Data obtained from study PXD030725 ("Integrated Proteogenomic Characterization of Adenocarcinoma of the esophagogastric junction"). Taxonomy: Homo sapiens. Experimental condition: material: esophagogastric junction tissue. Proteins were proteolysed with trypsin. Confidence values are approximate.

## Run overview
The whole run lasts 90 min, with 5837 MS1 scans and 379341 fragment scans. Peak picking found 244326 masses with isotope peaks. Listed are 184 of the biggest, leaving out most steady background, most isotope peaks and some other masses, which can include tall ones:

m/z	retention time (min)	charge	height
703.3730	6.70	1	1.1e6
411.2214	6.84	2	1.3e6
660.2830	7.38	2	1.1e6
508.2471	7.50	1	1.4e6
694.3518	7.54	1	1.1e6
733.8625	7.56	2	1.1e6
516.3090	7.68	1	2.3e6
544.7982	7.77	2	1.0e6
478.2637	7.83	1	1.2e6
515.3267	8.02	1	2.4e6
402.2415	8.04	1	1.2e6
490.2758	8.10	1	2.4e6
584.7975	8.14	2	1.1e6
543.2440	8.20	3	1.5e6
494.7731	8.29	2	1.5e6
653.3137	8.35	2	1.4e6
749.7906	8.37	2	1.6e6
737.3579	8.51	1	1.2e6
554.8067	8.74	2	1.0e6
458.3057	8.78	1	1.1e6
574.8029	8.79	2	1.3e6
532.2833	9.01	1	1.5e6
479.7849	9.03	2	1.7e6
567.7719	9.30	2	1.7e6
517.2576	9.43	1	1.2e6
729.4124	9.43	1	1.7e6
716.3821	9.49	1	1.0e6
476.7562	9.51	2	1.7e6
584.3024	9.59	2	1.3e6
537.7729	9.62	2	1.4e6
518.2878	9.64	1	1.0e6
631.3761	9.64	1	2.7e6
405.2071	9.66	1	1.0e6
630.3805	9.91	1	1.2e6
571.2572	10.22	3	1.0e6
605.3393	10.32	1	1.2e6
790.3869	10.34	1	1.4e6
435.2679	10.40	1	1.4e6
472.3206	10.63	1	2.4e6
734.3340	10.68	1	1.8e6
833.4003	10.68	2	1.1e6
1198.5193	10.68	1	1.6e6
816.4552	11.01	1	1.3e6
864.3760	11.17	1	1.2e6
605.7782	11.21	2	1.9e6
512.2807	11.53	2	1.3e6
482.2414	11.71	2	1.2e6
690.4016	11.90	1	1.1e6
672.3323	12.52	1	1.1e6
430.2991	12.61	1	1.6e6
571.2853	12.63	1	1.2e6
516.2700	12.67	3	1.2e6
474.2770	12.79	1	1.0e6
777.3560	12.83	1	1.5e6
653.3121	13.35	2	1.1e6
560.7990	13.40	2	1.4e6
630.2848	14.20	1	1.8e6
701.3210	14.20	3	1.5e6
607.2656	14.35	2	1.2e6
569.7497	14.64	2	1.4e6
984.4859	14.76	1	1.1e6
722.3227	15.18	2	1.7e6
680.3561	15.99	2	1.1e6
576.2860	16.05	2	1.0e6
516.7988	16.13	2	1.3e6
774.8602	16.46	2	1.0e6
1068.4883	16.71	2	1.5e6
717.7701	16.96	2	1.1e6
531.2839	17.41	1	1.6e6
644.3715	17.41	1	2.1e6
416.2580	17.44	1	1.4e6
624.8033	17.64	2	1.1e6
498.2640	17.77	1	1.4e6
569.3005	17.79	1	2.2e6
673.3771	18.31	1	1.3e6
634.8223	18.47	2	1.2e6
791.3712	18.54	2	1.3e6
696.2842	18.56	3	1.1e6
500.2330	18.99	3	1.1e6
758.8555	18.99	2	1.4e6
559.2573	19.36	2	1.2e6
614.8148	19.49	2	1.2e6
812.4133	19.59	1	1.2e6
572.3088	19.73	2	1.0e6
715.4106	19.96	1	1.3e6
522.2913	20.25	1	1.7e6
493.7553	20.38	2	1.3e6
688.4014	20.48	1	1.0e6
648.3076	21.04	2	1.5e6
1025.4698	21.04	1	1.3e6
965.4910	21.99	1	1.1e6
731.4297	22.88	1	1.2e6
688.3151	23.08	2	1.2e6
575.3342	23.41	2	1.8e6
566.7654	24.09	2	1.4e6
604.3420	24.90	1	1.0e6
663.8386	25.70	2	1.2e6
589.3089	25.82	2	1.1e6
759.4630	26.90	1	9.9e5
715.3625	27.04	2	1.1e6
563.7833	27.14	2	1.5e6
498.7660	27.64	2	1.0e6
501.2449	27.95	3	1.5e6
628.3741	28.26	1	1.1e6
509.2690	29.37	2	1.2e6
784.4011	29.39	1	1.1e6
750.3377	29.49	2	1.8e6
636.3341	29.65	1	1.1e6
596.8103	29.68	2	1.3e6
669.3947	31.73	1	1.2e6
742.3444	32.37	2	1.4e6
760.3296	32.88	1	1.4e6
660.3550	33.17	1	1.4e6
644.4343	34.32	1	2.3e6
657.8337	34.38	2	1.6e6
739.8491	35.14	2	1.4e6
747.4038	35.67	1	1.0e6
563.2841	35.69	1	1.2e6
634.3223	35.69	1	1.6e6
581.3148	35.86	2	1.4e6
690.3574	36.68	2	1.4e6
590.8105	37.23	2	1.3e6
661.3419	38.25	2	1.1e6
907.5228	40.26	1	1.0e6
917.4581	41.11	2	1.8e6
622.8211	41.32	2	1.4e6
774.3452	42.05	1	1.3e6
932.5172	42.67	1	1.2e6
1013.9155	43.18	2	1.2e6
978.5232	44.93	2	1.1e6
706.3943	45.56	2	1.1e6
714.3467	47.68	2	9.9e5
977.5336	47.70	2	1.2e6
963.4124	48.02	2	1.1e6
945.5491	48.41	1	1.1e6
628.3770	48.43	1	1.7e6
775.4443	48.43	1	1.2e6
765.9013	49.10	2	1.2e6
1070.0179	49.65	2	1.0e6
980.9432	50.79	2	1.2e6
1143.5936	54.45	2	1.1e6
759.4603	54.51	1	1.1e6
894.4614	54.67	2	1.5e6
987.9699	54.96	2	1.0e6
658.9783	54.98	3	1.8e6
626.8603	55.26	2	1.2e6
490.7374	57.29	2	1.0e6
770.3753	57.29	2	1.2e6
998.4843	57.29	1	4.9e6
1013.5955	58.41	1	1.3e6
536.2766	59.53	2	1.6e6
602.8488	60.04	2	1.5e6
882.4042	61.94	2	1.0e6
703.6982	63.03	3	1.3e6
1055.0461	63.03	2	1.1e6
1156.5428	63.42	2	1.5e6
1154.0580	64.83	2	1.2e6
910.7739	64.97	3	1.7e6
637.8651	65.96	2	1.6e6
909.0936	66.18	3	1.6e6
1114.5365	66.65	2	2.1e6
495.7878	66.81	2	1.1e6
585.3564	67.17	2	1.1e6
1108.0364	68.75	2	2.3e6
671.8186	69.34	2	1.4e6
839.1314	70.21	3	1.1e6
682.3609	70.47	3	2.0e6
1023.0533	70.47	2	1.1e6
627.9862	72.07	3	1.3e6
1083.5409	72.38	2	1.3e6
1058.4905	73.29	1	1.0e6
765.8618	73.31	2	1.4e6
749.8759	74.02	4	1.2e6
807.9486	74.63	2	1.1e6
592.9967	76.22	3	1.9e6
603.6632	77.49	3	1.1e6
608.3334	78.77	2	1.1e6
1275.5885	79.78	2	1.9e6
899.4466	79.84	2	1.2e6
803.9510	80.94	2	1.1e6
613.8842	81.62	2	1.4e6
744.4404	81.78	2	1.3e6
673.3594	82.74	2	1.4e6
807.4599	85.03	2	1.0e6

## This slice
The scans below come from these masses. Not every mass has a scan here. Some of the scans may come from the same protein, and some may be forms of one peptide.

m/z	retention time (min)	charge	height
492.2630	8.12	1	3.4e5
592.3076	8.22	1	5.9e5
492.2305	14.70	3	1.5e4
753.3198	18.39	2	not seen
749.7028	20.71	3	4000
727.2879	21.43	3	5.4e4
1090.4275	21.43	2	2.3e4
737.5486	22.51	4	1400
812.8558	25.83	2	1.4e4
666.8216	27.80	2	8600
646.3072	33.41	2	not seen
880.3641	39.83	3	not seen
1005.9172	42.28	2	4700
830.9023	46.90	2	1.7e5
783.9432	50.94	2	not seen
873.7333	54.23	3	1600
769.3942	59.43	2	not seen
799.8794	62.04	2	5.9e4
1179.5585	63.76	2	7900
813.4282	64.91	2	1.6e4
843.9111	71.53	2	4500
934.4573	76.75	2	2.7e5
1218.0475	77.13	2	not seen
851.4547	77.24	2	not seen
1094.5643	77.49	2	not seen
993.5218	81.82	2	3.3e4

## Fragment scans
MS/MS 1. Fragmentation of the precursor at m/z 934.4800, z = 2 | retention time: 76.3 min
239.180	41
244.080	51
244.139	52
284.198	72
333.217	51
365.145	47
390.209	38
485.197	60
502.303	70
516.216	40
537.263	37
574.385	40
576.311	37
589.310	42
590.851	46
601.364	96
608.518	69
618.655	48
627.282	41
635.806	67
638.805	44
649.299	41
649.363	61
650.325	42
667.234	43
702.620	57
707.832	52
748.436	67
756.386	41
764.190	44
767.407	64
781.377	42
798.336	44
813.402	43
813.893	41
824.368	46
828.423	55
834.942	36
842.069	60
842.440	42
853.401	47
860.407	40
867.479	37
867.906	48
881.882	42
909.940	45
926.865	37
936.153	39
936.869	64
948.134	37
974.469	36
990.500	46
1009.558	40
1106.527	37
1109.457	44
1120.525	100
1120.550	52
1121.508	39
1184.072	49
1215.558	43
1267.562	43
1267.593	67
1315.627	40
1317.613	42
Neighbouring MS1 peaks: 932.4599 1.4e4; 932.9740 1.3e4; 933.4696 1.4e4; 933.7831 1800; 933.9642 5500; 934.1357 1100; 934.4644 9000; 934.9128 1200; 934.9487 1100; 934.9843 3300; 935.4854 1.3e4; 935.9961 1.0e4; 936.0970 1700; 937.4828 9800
Assignment: IAVVAFFPENGVSDFQK - 90%
Peaks accounted for: b3 = 284.198, y4 = 537.263, b6 = 601.364, y12^2+ = 707.832, b7 = 748.436, y10 = 1120.525, y11 = 1267.593

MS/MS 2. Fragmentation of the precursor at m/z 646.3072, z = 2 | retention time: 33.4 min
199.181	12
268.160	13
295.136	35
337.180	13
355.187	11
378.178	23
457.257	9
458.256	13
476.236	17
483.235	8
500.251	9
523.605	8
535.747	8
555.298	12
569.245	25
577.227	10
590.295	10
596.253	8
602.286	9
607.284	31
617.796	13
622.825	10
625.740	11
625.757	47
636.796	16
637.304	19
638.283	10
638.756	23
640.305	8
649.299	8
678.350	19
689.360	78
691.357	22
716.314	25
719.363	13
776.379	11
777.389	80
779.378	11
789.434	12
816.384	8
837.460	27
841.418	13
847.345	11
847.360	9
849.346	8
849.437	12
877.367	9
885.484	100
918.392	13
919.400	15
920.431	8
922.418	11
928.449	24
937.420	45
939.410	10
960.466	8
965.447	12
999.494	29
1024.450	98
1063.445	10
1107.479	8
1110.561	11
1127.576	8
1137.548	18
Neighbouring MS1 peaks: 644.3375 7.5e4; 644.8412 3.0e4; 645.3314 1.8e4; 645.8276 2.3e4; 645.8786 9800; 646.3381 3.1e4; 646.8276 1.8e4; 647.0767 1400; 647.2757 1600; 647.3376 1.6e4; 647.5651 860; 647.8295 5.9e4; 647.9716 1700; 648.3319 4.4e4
Assignment: GPISC(cam)GIMATER - 99%
Peaks accounted for: y5 = 607.284, y11^2+ = 617.796, precursor-H2O^2+ = 637.304, y7 = 777.389, y8-H2O = 919.400, y8 = 937.420, y9 = 1024.450

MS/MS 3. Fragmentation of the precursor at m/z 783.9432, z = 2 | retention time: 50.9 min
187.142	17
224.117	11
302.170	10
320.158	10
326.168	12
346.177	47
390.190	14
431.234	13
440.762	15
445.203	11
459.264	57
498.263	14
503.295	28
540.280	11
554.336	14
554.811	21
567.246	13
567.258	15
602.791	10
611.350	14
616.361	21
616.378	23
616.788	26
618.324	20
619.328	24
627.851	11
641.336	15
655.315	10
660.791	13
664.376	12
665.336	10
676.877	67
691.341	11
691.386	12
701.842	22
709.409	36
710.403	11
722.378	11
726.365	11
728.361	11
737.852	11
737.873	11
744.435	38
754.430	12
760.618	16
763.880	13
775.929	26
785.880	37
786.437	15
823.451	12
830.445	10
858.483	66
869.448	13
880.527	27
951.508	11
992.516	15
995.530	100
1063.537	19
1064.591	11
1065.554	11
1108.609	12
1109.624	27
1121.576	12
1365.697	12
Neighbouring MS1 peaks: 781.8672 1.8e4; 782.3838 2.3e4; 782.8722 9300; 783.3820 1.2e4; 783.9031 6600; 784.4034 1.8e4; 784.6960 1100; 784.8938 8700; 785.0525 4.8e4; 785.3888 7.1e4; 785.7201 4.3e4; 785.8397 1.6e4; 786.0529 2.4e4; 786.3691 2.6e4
Assignment: TLMILHNQITGIGR - 99%
Peaks accounted for: a2 = 187.142, b3 = 346.177, b4 = 459.264, y9^2+ = 498.263, y5 = 503.295, b5-H2O = 554.336, y10^2+ = 554.811, y11^2+ = 611.350, y6 = 616.378, y12^2+ = 676.877, b6-H2O = 691.386, b6 = 709.409, y7 = 744.435, b7 = 823.451, y8 = 858.483, b8 = 951.508, y9 = 995.530, b9 = 1064.591, y10 = 1108.609

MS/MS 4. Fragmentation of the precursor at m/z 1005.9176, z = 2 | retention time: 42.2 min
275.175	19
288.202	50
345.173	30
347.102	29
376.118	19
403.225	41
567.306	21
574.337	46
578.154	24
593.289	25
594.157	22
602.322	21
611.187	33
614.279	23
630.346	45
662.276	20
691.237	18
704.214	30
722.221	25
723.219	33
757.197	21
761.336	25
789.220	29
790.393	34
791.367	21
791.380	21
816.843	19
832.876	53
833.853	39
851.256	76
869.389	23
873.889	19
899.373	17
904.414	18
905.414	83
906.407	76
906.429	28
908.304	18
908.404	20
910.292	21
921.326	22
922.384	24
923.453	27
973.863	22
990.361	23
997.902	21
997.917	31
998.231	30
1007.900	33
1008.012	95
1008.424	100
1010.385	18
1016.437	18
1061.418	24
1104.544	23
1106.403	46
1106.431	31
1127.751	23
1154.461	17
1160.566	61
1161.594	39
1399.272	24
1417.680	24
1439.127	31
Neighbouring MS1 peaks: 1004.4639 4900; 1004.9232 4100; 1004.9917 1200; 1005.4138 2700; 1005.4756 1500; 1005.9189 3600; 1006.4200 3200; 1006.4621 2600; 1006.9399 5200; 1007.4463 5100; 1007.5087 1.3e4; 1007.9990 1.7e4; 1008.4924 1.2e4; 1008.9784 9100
Assignment: DC(cam)AC(cam)SQEGVVDC(cam)GGIDLR - 99%
Peaks accounted for: y2 = 288.202, b3 = 347.102, y3 = 403.225, b5 = 594.157, y6 = 630.346, b6-H2O = 704.214, b6 = 722.221, y7 = 790.393, y15^2+ = 832.876, b7 = 851.256, y8 = 905.414, b8 = 908.304, b10 = 1106.431, y11 = 1160.566, y13 = 1417.680

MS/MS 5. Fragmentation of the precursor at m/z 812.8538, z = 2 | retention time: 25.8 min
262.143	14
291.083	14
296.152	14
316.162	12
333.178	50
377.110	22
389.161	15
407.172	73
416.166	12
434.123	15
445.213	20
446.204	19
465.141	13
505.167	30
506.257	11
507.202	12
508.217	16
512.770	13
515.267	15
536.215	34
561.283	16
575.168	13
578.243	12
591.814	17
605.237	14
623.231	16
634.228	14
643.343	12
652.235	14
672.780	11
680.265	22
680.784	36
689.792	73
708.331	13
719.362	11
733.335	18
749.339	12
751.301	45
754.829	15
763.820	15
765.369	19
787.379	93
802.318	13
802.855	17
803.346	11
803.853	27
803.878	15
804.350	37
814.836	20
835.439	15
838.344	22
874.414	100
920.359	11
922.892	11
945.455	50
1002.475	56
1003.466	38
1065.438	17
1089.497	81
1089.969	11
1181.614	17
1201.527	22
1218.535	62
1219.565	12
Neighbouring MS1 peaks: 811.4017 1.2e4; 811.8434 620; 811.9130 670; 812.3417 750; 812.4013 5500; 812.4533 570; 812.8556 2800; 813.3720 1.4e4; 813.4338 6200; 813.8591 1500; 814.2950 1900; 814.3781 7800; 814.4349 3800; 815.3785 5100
Assignment: VFC(cam)ESGASPEEVADK - 99%
Peaks accounted for: y2 = 262.143, y3 = 333.178, int(C(cam)ES) = 377.110, b3-H2O = 389.161, b3 = 407.172, a4 = 508.217, b4 = 536.215, y5 = 561.283, b5-H2O = 605.237, b6 = 680.265, y13-H2O^2+ = 680.784, y13^2+ = 689.792, b7 = 751.301, y14-NH3^2+ = 754.829, y7 = 787.379, precursor-H2O^2+ = 803.853, precursor-NH3^2+ = 804.350, b8 = 838.344, y8 = 874.414, y9 = 945.455, y10 = 1002.475, y11 = 1089.497, y12-NH3 = 1201.527, y12 = 1218.535

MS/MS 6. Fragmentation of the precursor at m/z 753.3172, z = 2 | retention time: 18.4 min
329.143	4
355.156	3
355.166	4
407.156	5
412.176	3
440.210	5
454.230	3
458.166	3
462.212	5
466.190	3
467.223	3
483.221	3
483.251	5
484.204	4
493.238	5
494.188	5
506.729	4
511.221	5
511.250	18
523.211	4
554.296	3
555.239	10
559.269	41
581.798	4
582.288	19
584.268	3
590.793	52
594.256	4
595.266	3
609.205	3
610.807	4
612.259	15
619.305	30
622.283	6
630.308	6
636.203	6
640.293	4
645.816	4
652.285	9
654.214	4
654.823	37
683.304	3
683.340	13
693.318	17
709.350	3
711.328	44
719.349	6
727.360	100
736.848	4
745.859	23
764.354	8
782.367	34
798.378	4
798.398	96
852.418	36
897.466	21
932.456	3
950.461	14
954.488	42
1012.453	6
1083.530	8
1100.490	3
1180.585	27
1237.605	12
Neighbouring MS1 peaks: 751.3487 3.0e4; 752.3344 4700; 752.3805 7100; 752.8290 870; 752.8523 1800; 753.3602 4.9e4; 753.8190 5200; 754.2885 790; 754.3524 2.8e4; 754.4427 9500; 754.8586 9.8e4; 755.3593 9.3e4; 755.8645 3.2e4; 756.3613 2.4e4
Assignment: SDFGSC(cam)PPEEQPR - 90%
Peaks accounted for: b4 = 407.156, a5 = 466.190, b5 = 494.188, y8^2+ = 506.729, b6-H2O = 636.203, y11^2+ = 652.285, b6 = 654.214, y7 = 852.418, y8 = 1012.453

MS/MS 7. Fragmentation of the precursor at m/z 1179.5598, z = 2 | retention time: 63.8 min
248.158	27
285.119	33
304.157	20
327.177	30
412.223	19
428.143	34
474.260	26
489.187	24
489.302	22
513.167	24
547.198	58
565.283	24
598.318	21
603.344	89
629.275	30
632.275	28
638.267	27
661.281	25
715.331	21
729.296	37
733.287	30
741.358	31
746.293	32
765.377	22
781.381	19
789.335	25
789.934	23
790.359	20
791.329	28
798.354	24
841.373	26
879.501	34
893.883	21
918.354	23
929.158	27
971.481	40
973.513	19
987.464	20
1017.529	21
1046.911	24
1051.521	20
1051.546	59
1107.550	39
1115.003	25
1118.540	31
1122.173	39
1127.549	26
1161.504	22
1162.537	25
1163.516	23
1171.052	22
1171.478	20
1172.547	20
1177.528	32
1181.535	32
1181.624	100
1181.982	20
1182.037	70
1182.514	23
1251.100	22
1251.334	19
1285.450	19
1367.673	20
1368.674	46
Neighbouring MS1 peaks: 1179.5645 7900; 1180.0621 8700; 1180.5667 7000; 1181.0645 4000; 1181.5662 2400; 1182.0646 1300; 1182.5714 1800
Assignment: NSTEDIMSLSTQGDYINLQTK - 90%
Peaks accounted for: y2 = 248.158, b3-H2O = 285.119, y4 = 489.302, b5 = 547.198, y5 = 603.344, b7 = 791.329, y7 = 879.501, y9 = 1051.546, b11-H2O = 1161.504, precursor-NH3^2+ = 1171.052, y12 = 1367.673

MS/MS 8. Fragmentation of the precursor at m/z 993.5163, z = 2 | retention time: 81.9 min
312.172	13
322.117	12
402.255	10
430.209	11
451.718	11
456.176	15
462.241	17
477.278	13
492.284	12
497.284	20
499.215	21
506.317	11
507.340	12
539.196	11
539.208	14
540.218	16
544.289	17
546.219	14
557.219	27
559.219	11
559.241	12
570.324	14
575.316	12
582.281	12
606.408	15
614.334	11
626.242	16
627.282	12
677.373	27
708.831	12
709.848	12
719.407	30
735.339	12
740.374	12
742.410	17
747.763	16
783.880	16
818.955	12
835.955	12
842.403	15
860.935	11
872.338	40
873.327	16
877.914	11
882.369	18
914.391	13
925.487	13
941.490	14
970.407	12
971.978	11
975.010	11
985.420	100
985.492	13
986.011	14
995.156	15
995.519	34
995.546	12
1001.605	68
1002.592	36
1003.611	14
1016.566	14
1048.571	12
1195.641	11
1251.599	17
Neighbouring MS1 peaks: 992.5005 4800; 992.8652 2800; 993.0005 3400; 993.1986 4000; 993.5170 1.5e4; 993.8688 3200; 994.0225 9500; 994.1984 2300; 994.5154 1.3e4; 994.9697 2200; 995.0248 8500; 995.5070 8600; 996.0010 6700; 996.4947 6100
Assignment: (+26)-EGDQTSNNIPADIVFVLK - 40%
Peaks accounted for: b4 = 456.176, b5-H2O = 539.208, b5 = 557.219, b6-H2O = 626.242, b8 = 872.338, b9 = 985.420, y9 = 1001.605

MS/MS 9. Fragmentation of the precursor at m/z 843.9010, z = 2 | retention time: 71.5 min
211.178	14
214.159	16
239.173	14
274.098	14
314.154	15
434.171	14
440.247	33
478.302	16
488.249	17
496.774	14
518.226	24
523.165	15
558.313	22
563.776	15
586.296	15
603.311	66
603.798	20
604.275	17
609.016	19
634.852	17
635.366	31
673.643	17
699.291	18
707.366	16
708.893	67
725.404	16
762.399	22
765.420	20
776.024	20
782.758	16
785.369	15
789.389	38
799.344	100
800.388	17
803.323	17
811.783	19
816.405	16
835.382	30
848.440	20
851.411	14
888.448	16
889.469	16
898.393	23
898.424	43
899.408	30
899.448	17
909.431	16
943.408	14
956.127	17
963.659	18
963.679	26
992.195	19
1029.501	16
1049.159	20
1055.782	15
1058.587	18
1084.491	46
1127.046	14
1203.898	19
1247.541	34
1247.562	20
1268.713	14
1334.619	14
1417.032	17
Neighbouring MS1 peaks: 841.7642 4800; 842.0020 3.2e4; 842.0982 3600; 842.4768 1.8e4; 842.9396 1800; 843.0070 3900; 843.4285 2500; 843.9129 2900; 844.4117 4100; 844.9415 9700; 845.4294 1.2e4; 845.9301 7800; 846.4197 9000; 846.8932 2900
Assignment: (+26)-VLNSYWVGEDSTYK - 40%
Peaks accounted for: a2 = 211.178, b2 = 239.173, b4 = 440.247, b5 = 603.311, b6 = 789.389, y7 = 799.344, precursor-NH3^2+ = 835.382, b7 = 888.448, y8 = 898.424, y9 = 1084.491, y10 = 1247.562

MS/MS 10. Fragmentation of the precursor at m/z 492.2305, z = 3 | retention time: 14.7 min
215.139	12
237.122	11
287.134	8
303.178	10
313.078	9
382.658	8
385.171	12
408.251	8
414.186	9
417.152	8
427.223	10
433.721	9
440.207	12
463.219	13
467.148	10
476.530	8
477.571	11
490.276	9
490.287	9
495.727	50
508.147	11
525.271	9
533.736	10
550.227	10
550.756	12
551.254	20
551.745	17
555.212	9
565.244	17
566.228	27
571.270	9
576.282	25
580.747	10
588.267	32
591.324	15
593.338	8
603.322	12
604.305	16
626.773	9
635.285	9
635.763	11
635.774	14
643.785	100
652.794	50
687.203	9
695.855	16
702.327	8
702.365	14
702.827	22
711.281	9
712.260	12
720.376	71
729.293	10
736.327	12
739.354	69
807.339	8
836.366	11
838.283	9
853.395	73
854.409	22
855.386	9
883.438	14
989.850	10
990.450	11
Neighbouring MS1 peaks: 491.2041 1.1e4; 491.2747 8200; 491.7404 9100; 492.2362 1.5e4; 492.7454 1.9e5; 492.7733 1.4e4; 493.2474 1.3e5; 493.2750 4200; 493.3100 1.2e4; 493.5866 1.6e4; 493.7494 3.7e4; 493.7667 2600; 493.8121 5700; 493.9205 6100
Assignment: AVEGQHNYLC(cam)AGR - 99%
Peaks accounted for: y3 = 303.178, y8^2+ = 495.727, y9-NH3^2+ = 551.254, y5 = 576.282, y10^2+ = 588.267, y11-H2O^2+ = 643.785, y11^2+ = 652.794, y12^2+ = 702.327, b7 = 736.327, y6 = 739.354, y7-NH3 = 836.366, y7 = 853.395, y8 = 990.450

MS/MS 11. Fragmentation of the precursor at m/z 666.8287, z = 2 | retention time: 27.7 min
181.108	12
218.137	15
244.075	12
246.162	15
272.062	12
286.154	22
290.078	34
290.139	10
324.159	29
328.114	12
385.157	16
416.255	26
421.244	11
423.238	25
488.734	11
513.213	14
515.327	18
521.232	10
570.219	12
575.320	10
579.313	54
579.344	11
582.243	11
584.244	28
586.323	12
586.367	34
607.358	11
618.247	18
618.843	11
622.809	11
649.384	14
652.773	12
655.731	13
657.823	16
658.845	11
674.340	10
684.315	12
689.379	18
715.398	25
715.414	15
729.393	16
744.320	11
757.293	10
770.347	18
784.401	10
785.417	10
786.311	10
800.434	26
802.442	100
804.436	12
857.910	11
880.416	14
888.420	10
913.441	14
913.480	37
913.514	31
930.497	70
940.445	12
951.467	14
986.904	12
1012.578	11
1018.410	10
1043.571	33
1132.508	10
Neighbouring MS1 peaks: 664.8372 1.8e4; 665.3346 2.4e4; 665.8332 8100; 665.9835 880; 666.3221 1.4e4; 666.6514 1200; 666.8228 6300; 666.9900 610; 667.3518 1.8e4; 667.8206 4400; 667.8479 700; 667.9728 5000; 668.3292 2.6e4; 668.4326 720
Assignment: EC(cam)LQSEAVLQR - 99%
Peaks accounted for: y2-NH3 = 286.154, b2 = 290.078, b3-H2O = 385.157, y3 = 416.255, b4-H2O = 513.213, y4 = 515.327, y5 = 586.367, b5 = 618.247, precursor-H2O^2+ = 657.823, y6 = 715.414, y7-NH3 = 785.417, y7 = 802.442, y8-NH3 = 913.480, y8 = 930.497, y9 = 1043.571

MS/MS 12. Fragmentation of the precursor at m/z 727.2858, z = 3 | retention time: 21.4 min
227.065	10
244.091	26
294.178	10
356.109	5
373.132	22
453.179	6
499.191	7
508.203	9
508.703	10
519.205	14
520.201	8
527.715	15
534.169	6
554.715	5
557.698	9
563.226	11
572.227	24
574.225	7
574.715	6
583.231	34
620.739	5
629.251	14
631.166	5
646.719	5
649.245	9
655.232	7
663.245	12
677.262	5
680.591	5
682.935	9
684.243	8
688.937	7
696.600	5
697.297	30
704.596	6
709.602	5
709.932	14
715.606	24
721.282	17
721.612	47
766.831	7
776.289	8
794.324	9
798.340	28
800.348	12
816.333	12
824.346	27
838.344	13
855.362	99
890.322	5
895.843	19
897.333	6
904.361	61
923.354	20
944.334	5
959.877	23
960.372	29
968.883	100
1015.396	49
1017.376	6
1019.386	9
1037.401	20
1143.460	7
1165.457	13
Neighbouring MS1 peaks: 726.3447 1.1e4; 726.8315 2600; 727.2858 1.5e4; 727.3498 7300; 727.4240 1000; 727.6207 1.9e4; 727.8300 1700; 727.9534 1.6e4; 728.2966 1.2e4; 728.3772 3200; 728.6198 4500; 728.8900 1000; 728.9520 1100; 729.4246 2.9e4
Assignment: DQEC(cam)DKFNQC(cam)GTC(cam)NEFK - 99%
Peaks accounted for: b2-NH3 = 227.065, b2 = 244.091, y2 = 294.178, b3-NH3 = 356.109, b3 = 373.132, b7-H2O^2+ = 453.179, y8-H2O^2+ = 499.191, y8^2+ = 508.203, y8^2+ 13C = 508.703, b8^2+ = 519.205, y9-H2O^2+ = 563.226, y9^2+ = 572.227, b9-H2O^2+ = 574.225, b9-NH3^2+ = 574.715, b9^2+ = 583.231, y10-NH3^2+ = 620.739, y10^2+ = 629.251, b5-NH3 = 631.166, b10^2+ = 663.245, y5 = 697.297, precursor-H2O^3+ = 721.282, precursor-NH3^3+ = 721.612, y12^2+ = 766.831, b6 = 776.289, y6 = 798.340, y13^2+ = 824.346, y7-NH3 = 838.344, y7 = 855.362, y14-NH3^2+ = 895.843, y14^2+ = 904.361, b7 = 923.354, y15-H2O^2+ = 959.877, y15-NH3^2+ = 960.372, y15^2+ = 968.883, y8 = 1015.396, b16^2+ = 1017.376, b8-H2O = 1019.386, b8 = 1037.401, y9 = 1143.460, b9 = 1165.457

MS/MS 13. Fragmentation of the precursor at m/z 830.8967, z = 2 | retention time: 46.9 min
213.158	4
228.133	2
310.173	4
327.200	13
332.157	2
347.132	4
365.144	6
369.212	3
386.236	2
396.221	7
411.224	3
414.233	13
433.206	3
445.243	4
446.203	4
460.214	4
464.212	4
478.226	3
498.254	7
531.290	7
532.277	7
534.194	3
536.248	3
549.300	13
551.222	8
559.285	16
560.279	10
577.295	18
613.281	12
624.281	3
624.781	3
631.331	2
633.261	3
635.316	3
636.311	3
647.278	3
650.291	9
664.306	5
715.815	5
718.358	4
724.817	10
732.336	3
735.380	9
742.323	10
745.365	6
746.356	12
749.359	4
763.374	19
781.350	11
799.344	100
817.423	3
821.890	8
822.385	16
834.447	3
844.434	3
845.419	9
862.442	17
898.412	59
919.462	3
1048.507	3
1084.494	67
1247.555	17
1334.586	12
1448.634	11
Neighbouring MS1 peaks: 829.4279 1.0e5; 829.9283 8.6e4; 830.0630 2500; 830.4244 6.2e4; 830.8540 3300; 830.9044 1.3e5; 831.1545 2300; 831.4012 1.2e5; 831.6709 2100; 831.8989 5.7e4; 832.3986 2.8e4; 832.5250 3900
Assignment: VLNSYWVGEDSTYK - 99%
Peaks accounted for: b2 = 213.158, int(LN) = 228.133, y2 = 310.173, b3 = 327.200, int(NSY-H2O) = 347.132, int(NSY) = 365.144, a4 = 386.236, b4-H2O = 396.221, y3 = 411.224, b4 = 414.233, int(LNSY) = 478.226, y4 = 498.254, int(SYWV) = 536.248, a5 = 549.300, int(NSYW) = 551.222, b5-H2O = 559.285, b5 = 577.295, y5 = 613.281, y10^2+ = 624.281, y10^2+ 13C = 624.781, y12-H2O^2+ = 715.815, y12^2+ = 724.817, a6 = 735.380, y6 = 742.323, b6-H2O = 745.365, b6 = 763.374, y7 = 799.344, precursor-H2O^2+ = 821.890, precursor-NH3^2+ = 822.385, a7 = 834.447, b7-H2O = 844.434, b7-NH3 = 845.419, b7 = 862.442, y8 = 898.412, b8 = 919.462, b9 = 1048.507, y9 = 1084.494, y10 = 1247.555, y11 = 1334.586, y12 = 1448.634

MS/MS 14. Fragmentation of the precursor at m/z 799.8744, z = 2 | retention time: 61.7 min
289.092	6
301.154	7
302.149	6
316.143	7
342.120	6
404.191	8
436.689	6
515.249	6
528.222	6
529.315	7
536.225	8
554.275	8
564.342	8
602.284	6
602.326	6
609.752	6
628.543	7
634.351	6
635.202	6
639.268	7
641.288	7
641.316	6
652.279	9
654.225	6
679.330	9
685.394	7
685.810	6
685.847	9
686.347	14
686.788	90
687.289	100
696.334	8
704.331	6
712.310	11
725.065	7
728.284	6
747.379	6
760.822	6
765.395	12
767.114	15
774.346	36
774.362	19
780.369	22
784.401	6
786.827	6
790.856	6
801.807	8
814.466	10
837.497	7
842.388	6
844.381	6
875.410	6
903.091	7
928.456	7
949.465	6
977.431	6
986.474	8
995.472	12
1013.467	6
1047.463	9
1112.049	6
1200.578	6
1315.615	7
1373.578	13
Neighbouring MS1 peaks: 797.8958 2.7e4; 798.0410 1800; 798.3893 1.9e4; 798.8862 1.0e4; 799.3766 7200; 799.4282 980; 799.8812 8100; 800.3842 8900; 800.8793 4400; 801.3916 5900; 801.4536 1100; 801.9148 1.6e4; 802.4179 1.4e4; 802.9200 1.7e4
Assignment: not identified

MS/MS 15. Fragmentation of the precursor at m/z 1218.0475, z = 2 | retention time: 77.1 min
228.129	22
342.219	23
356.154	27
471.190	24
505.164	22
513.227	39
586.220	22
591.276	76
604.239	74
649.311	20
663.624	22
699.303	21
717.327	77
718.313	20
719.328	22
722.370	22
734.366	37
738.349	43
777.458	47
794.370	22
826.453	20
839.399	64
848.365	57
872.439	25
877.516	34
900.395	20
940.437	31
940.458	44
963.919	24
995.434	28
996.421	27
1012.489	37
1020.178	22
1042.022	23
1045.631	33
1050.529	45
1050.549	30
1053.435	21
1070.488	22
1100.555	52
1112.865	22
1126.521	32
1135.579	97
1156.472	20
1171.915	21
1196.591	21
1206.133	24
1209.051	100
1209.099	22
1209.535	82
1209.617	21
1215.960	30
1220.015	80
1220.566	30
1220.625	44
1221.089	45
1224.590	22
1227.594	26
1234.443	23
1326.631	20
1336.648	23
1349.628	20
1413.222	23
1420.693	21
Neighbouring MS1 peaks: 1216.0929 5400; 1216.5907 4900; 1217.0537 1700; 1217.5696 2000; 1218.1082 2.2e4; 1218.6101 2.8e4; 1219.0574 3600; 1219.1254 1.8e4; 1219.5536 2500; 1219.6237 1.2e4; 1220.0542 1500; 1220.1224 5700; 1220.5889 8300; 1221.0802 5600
Assignment: DASAC(cam)VIMFDVTNATTFSNSQR - 90%
Peaks accounted for: b5 = 505.164, b6-H2O = 586.220, y5 = 591.276, b6 = 604.239, b7-H2O = 699.303, b7 = 717.327, y6 = 738.349, y14^2+ = 794.370, y7 = 839.399, b8 = 848.365, y8 = 940.458, b9 = 995.434, precursor-H2O^2+ = 1209.051, b11 = 1209.535

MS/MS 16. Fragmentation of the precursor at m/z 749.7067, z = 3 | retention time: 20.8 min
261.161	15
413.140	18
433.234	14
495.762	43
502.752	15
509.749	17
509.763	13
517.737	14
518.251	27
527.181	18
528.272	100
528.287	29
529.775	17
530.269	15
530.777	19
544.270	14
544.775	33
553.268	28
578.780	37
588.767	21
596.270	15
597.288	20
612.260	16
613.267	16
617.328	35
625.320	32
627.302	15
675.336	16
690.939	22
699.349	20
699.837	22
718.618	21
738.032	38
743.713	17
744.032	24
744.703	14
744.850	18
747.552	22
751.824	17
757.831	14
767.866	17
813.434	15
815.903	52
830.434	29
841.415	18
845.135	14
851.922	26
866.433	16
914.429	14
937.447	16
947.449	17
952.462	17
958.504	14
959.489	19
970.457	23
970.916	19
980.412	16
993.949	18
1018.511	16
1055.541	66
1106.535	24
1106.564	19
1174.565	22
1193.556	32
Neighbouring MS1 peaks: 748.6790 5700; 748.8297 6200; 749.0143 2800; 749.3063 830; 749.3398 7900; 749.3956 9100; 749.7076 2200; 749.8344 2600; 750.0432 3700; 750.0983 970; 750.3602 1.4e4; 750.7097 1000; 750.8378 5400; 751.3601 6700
Assignment: FILHHSDPASSPQNVANSPTK - 90%
Peaks accounted for: b2 = 261.161, b9^2+ = 509.763, y10^2+ = 528.272, b10-H2O^2+ = 544.270, b10^2+ = 553.268, y6 = 617.328, y14^2+ = 699.349, precursor-H2O^3+ = 743.713, precursor-NH3^3+ = 744.032, b15^2+ = 815.903, y8 = 830.434, y18^2+ = 937.447, y9 = 958.504, b9 = 1018.511, y10 = 1055.541, b11-H2O = 1174.565

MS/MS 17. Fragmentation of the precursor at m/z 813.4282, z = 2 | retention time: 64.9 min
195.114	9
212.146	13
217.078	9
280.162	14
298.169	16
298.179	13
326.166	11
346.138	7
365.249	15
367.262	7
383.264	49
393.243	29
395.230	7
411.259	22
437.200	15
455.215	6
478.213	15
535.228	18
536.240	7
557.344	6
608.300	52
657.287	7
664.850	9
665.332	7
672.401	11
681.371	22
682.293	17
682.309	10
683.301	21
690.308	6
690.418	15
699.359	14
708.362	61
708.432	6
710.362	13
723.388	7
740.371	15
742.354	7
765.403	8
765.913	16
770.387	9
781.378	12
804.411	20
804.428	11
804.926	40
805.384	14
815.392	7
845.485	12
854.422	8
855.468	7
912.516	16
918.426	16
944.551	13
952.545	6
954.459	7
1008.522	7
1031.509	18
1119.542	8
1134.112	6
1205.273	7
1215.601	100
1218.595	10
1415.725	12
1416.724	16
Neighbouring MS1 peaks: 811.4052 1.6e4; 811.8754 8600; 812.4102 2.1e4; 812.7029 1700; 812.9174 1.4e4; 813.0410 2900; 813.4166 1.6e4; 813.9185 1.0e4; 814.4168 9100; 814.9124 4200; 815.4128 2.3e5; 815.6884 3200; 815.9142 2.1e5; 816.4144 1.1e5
Assignment: PLSLPSLHVFGDTDK - 99%
Peaks accounted for: b3-H2O = 280.162, b3 = 298.179, a4 = 383.264, b4-H2O = 393.243, b4 = 411.259, y4 = 478.213, y5 = 535.228, y11^2+ = 608.300, y12^2+ = 664.850, int(PSLHVF) = 681.371, y6 = 682.309, b7-H2O = 690.418, y13-H2O^2+ = 699.359, y13^2+ = 708.362, b7 = 708.432, b14^2+ = 740.371, y7 = 781.378, precursor-H2O^2+ = 804.428, precursor-NH3^2+ = 804.926, b8 = 845.485, y8 = 918.426, b9 = 944.551, y9 = 1031.509, y11 = 1215.601, y13 = 1415.725, y13 13C = 1416.724

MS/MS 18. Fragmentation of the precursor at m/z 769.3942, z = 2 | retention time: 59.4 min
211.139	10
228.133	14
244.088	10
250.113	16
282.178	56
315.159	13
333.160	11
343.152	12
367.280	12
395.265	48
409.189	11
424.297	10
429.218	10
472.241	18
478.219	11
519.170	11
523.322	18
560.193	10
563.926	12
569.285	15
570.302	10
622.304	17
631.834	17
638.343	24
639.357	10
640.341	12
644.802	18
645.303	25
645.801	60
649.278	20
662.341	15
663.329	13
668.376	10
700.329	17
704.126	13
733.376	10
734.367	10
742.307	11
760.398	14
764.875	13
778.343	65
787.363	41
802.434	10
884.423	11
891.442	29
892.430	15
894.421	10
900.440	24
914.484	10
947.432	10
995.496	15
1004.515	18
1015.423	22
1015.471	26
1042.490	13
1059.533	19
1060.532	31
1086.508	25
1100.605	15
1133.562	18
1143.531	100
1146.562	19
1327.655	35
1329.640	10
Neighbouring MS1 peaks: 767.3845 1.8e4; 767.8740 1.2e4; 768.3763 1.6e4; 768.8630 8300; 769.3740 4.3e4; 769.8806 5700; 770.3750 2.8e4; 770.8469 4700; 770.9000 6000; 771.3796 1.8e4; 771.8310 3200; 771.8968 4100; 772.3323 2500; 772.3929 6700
Assignment: PLALGADISMYSATK - 99%
Peaks accounted for: b3 = 282.178, b4 = 395.265, b6 = 523.322, y5 = 569.285, b7 = 638.343, y6 = 700.329, precursor-H2O^2+ = 760.398, y7 = 787.363, y8 = 900.440, y9 = 1015.471, y10 = 1086.508, y11 = 1143.531, y13 = 1327.655

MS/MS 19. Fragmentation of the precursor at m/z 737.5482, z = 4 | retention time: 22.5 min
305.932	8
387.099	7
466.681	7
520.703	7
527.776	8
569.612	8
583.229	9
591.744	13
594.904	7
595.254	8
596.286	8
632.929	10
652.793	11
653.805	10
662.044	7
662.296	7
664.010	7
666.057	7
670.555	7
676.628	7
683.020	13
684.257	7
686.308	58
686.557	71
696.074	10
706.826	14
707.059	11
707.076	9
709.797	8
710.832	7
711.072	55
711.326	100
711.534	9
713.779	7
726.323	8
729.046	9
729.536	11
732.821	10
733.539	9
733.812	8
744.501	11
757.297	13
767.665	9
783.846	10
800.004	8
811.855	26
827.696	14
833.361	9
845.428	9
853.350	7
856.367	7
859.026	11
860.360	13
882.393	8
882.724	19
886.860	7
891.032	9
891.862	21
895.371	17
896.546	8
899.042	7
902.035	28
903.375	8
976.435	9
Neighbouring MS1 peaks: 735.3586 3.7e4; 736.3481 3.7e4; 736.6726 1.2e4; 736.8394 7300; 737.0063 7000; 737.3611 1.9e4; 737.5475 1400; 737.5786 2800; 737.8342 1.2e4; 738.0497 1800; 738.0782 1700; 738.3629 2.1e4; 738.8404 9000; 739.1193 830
Assignment: DQEC(cam)DKFNQC(cam)GTC(cam)N(deam)EFKEC(cam)HAIR - 30%
Peaks accounted for: b9^2+ = 583.229, y10^2+ = 652.793, y11^2+ = 732.821, y13^2+ = 811.855, y20^3+ = 859.026, y14^2+ = 891.862, y21^3+ = 902.035

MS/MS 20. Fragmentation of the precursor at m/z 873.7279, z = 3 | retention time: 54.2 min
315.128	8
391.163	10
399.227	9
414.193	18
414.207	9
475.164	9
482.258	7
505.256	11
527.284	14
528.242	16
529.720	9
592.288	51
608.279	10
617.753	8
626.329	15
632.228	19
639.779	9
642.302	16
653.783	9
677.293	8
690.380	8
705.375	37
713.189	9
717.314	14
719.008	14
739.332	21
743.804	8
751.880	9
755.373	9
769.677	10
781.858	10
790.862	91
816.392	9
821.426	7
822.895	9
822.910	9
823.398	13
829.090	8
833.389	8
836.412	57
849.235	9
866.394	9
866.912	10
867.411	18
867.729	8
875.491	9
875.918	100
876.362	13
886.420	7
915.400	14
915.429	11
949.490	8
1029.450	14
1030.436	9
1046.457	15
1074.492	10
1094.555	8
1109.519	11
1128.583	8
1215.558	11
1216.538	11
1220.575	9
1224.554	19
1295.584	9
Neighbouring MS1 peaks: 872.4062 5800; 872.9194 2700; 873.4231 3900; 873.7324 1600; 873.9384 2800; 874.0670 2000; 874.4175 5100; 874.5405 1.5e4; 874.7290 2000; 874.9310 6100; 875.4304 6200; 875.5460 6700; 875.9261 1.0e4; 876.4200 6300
Assignment: YMN(deam)GHSDVVMGLVSVNC(cam)ESLHNR - 40%; or YMNGHSDVVMGLVSVNC(cam)ESLHNR as its M+1 isotope - 5%
Either deamidation, or the instrument picked a heavier isotope.
Peaks accounted for, assuming the first: y10^2+ = 608.279, y5 = 626.329, y6 = 755.373, precursor-H2O^3+ = 867.729, y7 = 915.400, y8 = 1029.450, y10 = 1215.558

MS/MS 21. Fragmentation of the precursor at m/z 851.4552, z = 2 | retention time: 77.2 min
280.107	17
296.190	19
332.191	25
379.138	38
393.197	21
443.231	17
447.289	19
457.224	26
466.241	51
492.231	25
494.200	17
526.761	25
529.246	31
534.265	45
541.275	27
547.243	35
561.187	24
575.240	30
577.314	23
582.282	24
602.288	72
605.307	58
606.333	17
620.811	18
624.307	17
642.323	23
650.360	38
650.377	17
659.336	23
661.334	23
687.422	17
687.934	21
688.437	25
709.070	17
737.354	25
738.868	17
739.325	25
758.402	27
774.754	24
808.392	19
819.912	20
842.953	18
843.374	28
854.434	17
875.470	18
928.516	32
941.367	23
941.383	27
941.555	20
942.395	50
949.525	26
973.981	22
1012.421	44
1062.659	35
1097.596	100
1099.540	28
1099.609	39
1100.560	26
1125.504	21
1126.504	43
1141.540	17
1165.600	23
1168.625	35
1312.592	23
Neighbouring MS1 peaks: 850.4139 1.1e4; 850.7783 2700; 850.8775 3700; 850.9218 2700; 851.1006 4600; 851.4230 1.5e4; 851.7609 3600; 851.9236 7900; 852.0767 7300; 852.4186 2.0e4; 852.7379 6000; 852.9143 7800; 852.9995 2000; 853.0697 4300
Assignment: not identified

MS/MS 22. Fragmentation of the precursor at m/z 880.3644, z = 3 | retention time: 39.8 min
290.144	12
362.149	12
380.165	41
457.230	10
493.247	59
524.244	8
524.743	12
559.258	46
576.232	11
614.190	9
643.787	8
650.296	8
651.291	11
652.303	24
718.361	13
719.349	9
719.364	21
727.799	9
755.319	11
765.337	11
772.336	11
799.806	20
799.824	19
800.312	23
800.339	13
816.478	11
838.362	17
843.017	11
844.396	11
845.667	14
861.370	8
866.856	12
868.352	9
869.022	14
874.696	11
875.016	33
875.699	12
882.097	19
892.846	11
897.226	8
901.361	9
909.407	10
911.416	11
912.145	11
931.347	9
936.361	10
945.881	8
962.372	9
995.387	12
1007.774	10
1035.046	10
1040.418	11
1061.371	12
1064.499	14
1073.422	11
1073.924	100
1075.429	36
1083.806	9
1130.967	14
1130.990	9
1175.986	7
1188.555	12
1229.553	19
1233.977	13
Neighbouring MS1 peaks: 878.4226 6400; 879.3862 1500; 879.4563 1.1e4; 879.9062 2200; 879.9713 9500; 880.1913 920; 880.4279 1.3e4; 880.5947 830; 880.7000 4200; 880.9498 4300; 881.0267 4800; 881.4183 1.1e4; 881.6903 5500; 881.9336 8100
Assignment: NQHIPQYC(cam)GSC(triox)WAHASTSAMADR - 85%
Peaks accounted for: y2 = 290.144, b3 = 380.165, b4 = 493.247, y11^2+ = 559.258, y12-NH3^2+ = 643.787, y6 = 650.296, y12^2+ = 652.303, b6 = 718.361, y13^2+ = 727.799, y15^2+ = 799.824, y8 = 838.362, precursor-NH3^3+ = 874.696, b15-NH3^2+ = 892.846, b15^2+ = 901.361, y9 = 909.407, b16-NH3^2+ = 936.361, b17^2+ = 995.387, y19^2+ = 1073.924, b20-H2O^2+ = 1130.967

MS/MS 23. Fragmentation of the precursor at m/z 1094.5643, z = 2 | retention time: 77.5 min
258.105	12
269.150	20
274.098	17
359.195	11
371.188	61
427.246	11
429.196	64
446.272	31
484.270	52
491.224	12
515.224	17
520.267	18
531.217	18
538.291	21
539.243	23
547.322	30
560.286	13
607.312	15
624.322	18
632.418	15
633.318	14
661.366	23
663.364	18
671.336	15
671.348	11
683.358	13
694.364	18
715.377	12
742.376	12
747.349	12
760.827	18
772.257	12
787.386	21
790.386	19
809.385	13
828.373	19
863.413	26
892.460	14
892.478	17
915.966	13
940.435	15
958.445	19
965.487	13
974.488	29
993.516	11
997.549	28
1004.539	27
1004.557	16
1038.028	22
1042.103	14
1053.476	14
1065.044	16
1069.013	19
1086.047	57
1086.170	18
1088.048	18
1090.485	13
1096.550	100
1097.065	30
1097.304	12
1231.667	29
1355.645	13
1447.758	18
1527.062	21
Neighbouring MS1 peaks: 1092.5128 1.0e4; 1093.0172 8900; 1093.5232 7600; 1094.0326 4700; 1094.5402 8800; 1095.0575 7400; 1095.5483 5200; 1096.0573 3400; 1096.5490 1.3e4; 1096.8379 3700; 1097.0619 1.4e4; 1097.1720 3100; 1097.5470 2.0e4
Assignment: LQELADASENLLTENTWLK - 99%
Peaks accounted for: int(ADA) = 258.105, b3 = 371.188, int(ELAD) = 429.196, y3 = 446.272, b4 = 484.270, int(ENTW) = 531.217, b5-NH3 = 538.291, y4 = 547.322, y5 = 661.366, y12-H2O^2+ = 715.377, b9-NH3 = 940.435, y17-NH3^2+ = 965.487, y8 = 1004.539, y18^2+ = 1038.028, b10-H2O = 1053.476, precursor-NH3^2+ = 1086.047, y10 = 1231.667, y12 = 1447.758

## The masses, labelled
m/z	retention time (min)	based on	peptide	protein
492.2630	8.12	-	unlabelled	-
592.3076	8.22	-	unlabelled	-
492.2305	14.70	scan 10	AVEGQHNYLC(cam)AGR	NR3C1 (or a close relative)
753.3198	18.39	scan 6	SDFGSC(cam)PPEEQPR	OVCA2
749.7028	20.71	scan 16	FILHHSDPASSPQNVANSPTK	TXNDC11
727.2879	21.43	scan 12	DQEC(cam)DKFNQC(cam)GTC(cam)NEFK	CTSZ
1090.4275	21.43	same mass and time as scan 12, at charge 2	DQEC(cam)DKFNQC(cam)GTC(cam)NEFK	CTSZ
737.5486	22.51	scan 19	DQEC(cam)DKFNQC(cam)GTC(cam)N(deam)EFKEC(cam)HAIR (only a guess)	CTSZ, if the peptide is right
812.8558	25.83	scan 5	VFC(cam)ESGASPEEVADK	THNSL1
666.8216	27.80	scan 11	EC(cam)LQSEAVLQR	TXNDC11
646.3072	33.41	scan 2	GPISC(cam)GIMATER	CTSZ
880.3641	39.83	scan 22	NQHIPQYC(cam)GSC(triox)WAHASTSAMADR	CTSZ
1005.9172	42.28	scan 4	DC(cam)AC(cam)SQEGVVDC(cam)GGIDLR	PODN
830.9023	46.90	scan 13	VLNSYWVGEDSTYK	RPL15
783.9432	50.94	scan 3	TLMILHNQITGIGR	PODN
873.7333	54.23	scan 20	YMN(deam)GHSDVVMGLVSVNC(cam)ESLHNR (only a guess)	CTH, if the peptide is right
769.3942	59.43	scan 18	PLALGADISMYSATK	CTH
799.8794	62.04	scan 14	unlabelled	-
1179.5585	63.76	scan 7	NSTEDIMSLSTQGDYINLQTK	RAB29
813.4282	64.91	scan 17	PLSLPSLHVFGDTDK	OVCA2
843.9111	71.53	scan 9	(+26)-VLNSYWVGEDSTYK (only a guess)	RPL15, if the peptide is right
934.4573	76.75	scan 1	IAVVAFFPENGVSDFQK	THNSL1
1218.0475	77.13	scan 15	DASAC(cam)VIMFDVTNATTFSNSQR	RAB29
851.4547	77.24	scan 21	unlabelled	-
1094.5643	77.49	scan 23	LQELADASENLLTENTWLK	TXNDC11
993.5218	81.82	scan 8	(+26)-EGDQTSNNIPADIVFVLK (only a guess)	DNAJB1, if the peptide is right

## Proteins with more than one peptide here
- Scans 1 and 5: 2 peptides of Threonine synthase-like 1 (THNSL1, Q8IYQ7). These scans cover residues 201-215 and 401-417 of its 743 residues.
- Scans 2, 12 and 22: 3 peptides of Cathepsin Z (CTSZ, Q9UBR2). These scans cover residues 82-104, 161-177 and 210-221 of its 303 residues. Scan 19 may belong here too.
- Scans 3 and 4: 2 peptides of Podocan (PODN, Q7Z5L7). These scans cover residues 71-88 and 384-397 of its 613 residues.
- Scans 6 and 17: 2 peptides of Esterase OVCA2 (OVCA2, Q8WZ82). These scans cover residues 59-71 and 166-180 of its 227 residues.
- Scans 7 and 15: 2 peptides of Ras-related protein Rab-7L1 (RAB29, O14966). These scans cover residues 80-101 and 176-196 of its 203 residues.
- Scans 11, 16 and 23: 3 peptides of Thioredoxin domain-containing protein 11 (TXNDC11, Q6PKC3). These scans cover residues 793-824 and 904-922 of its 985 residues.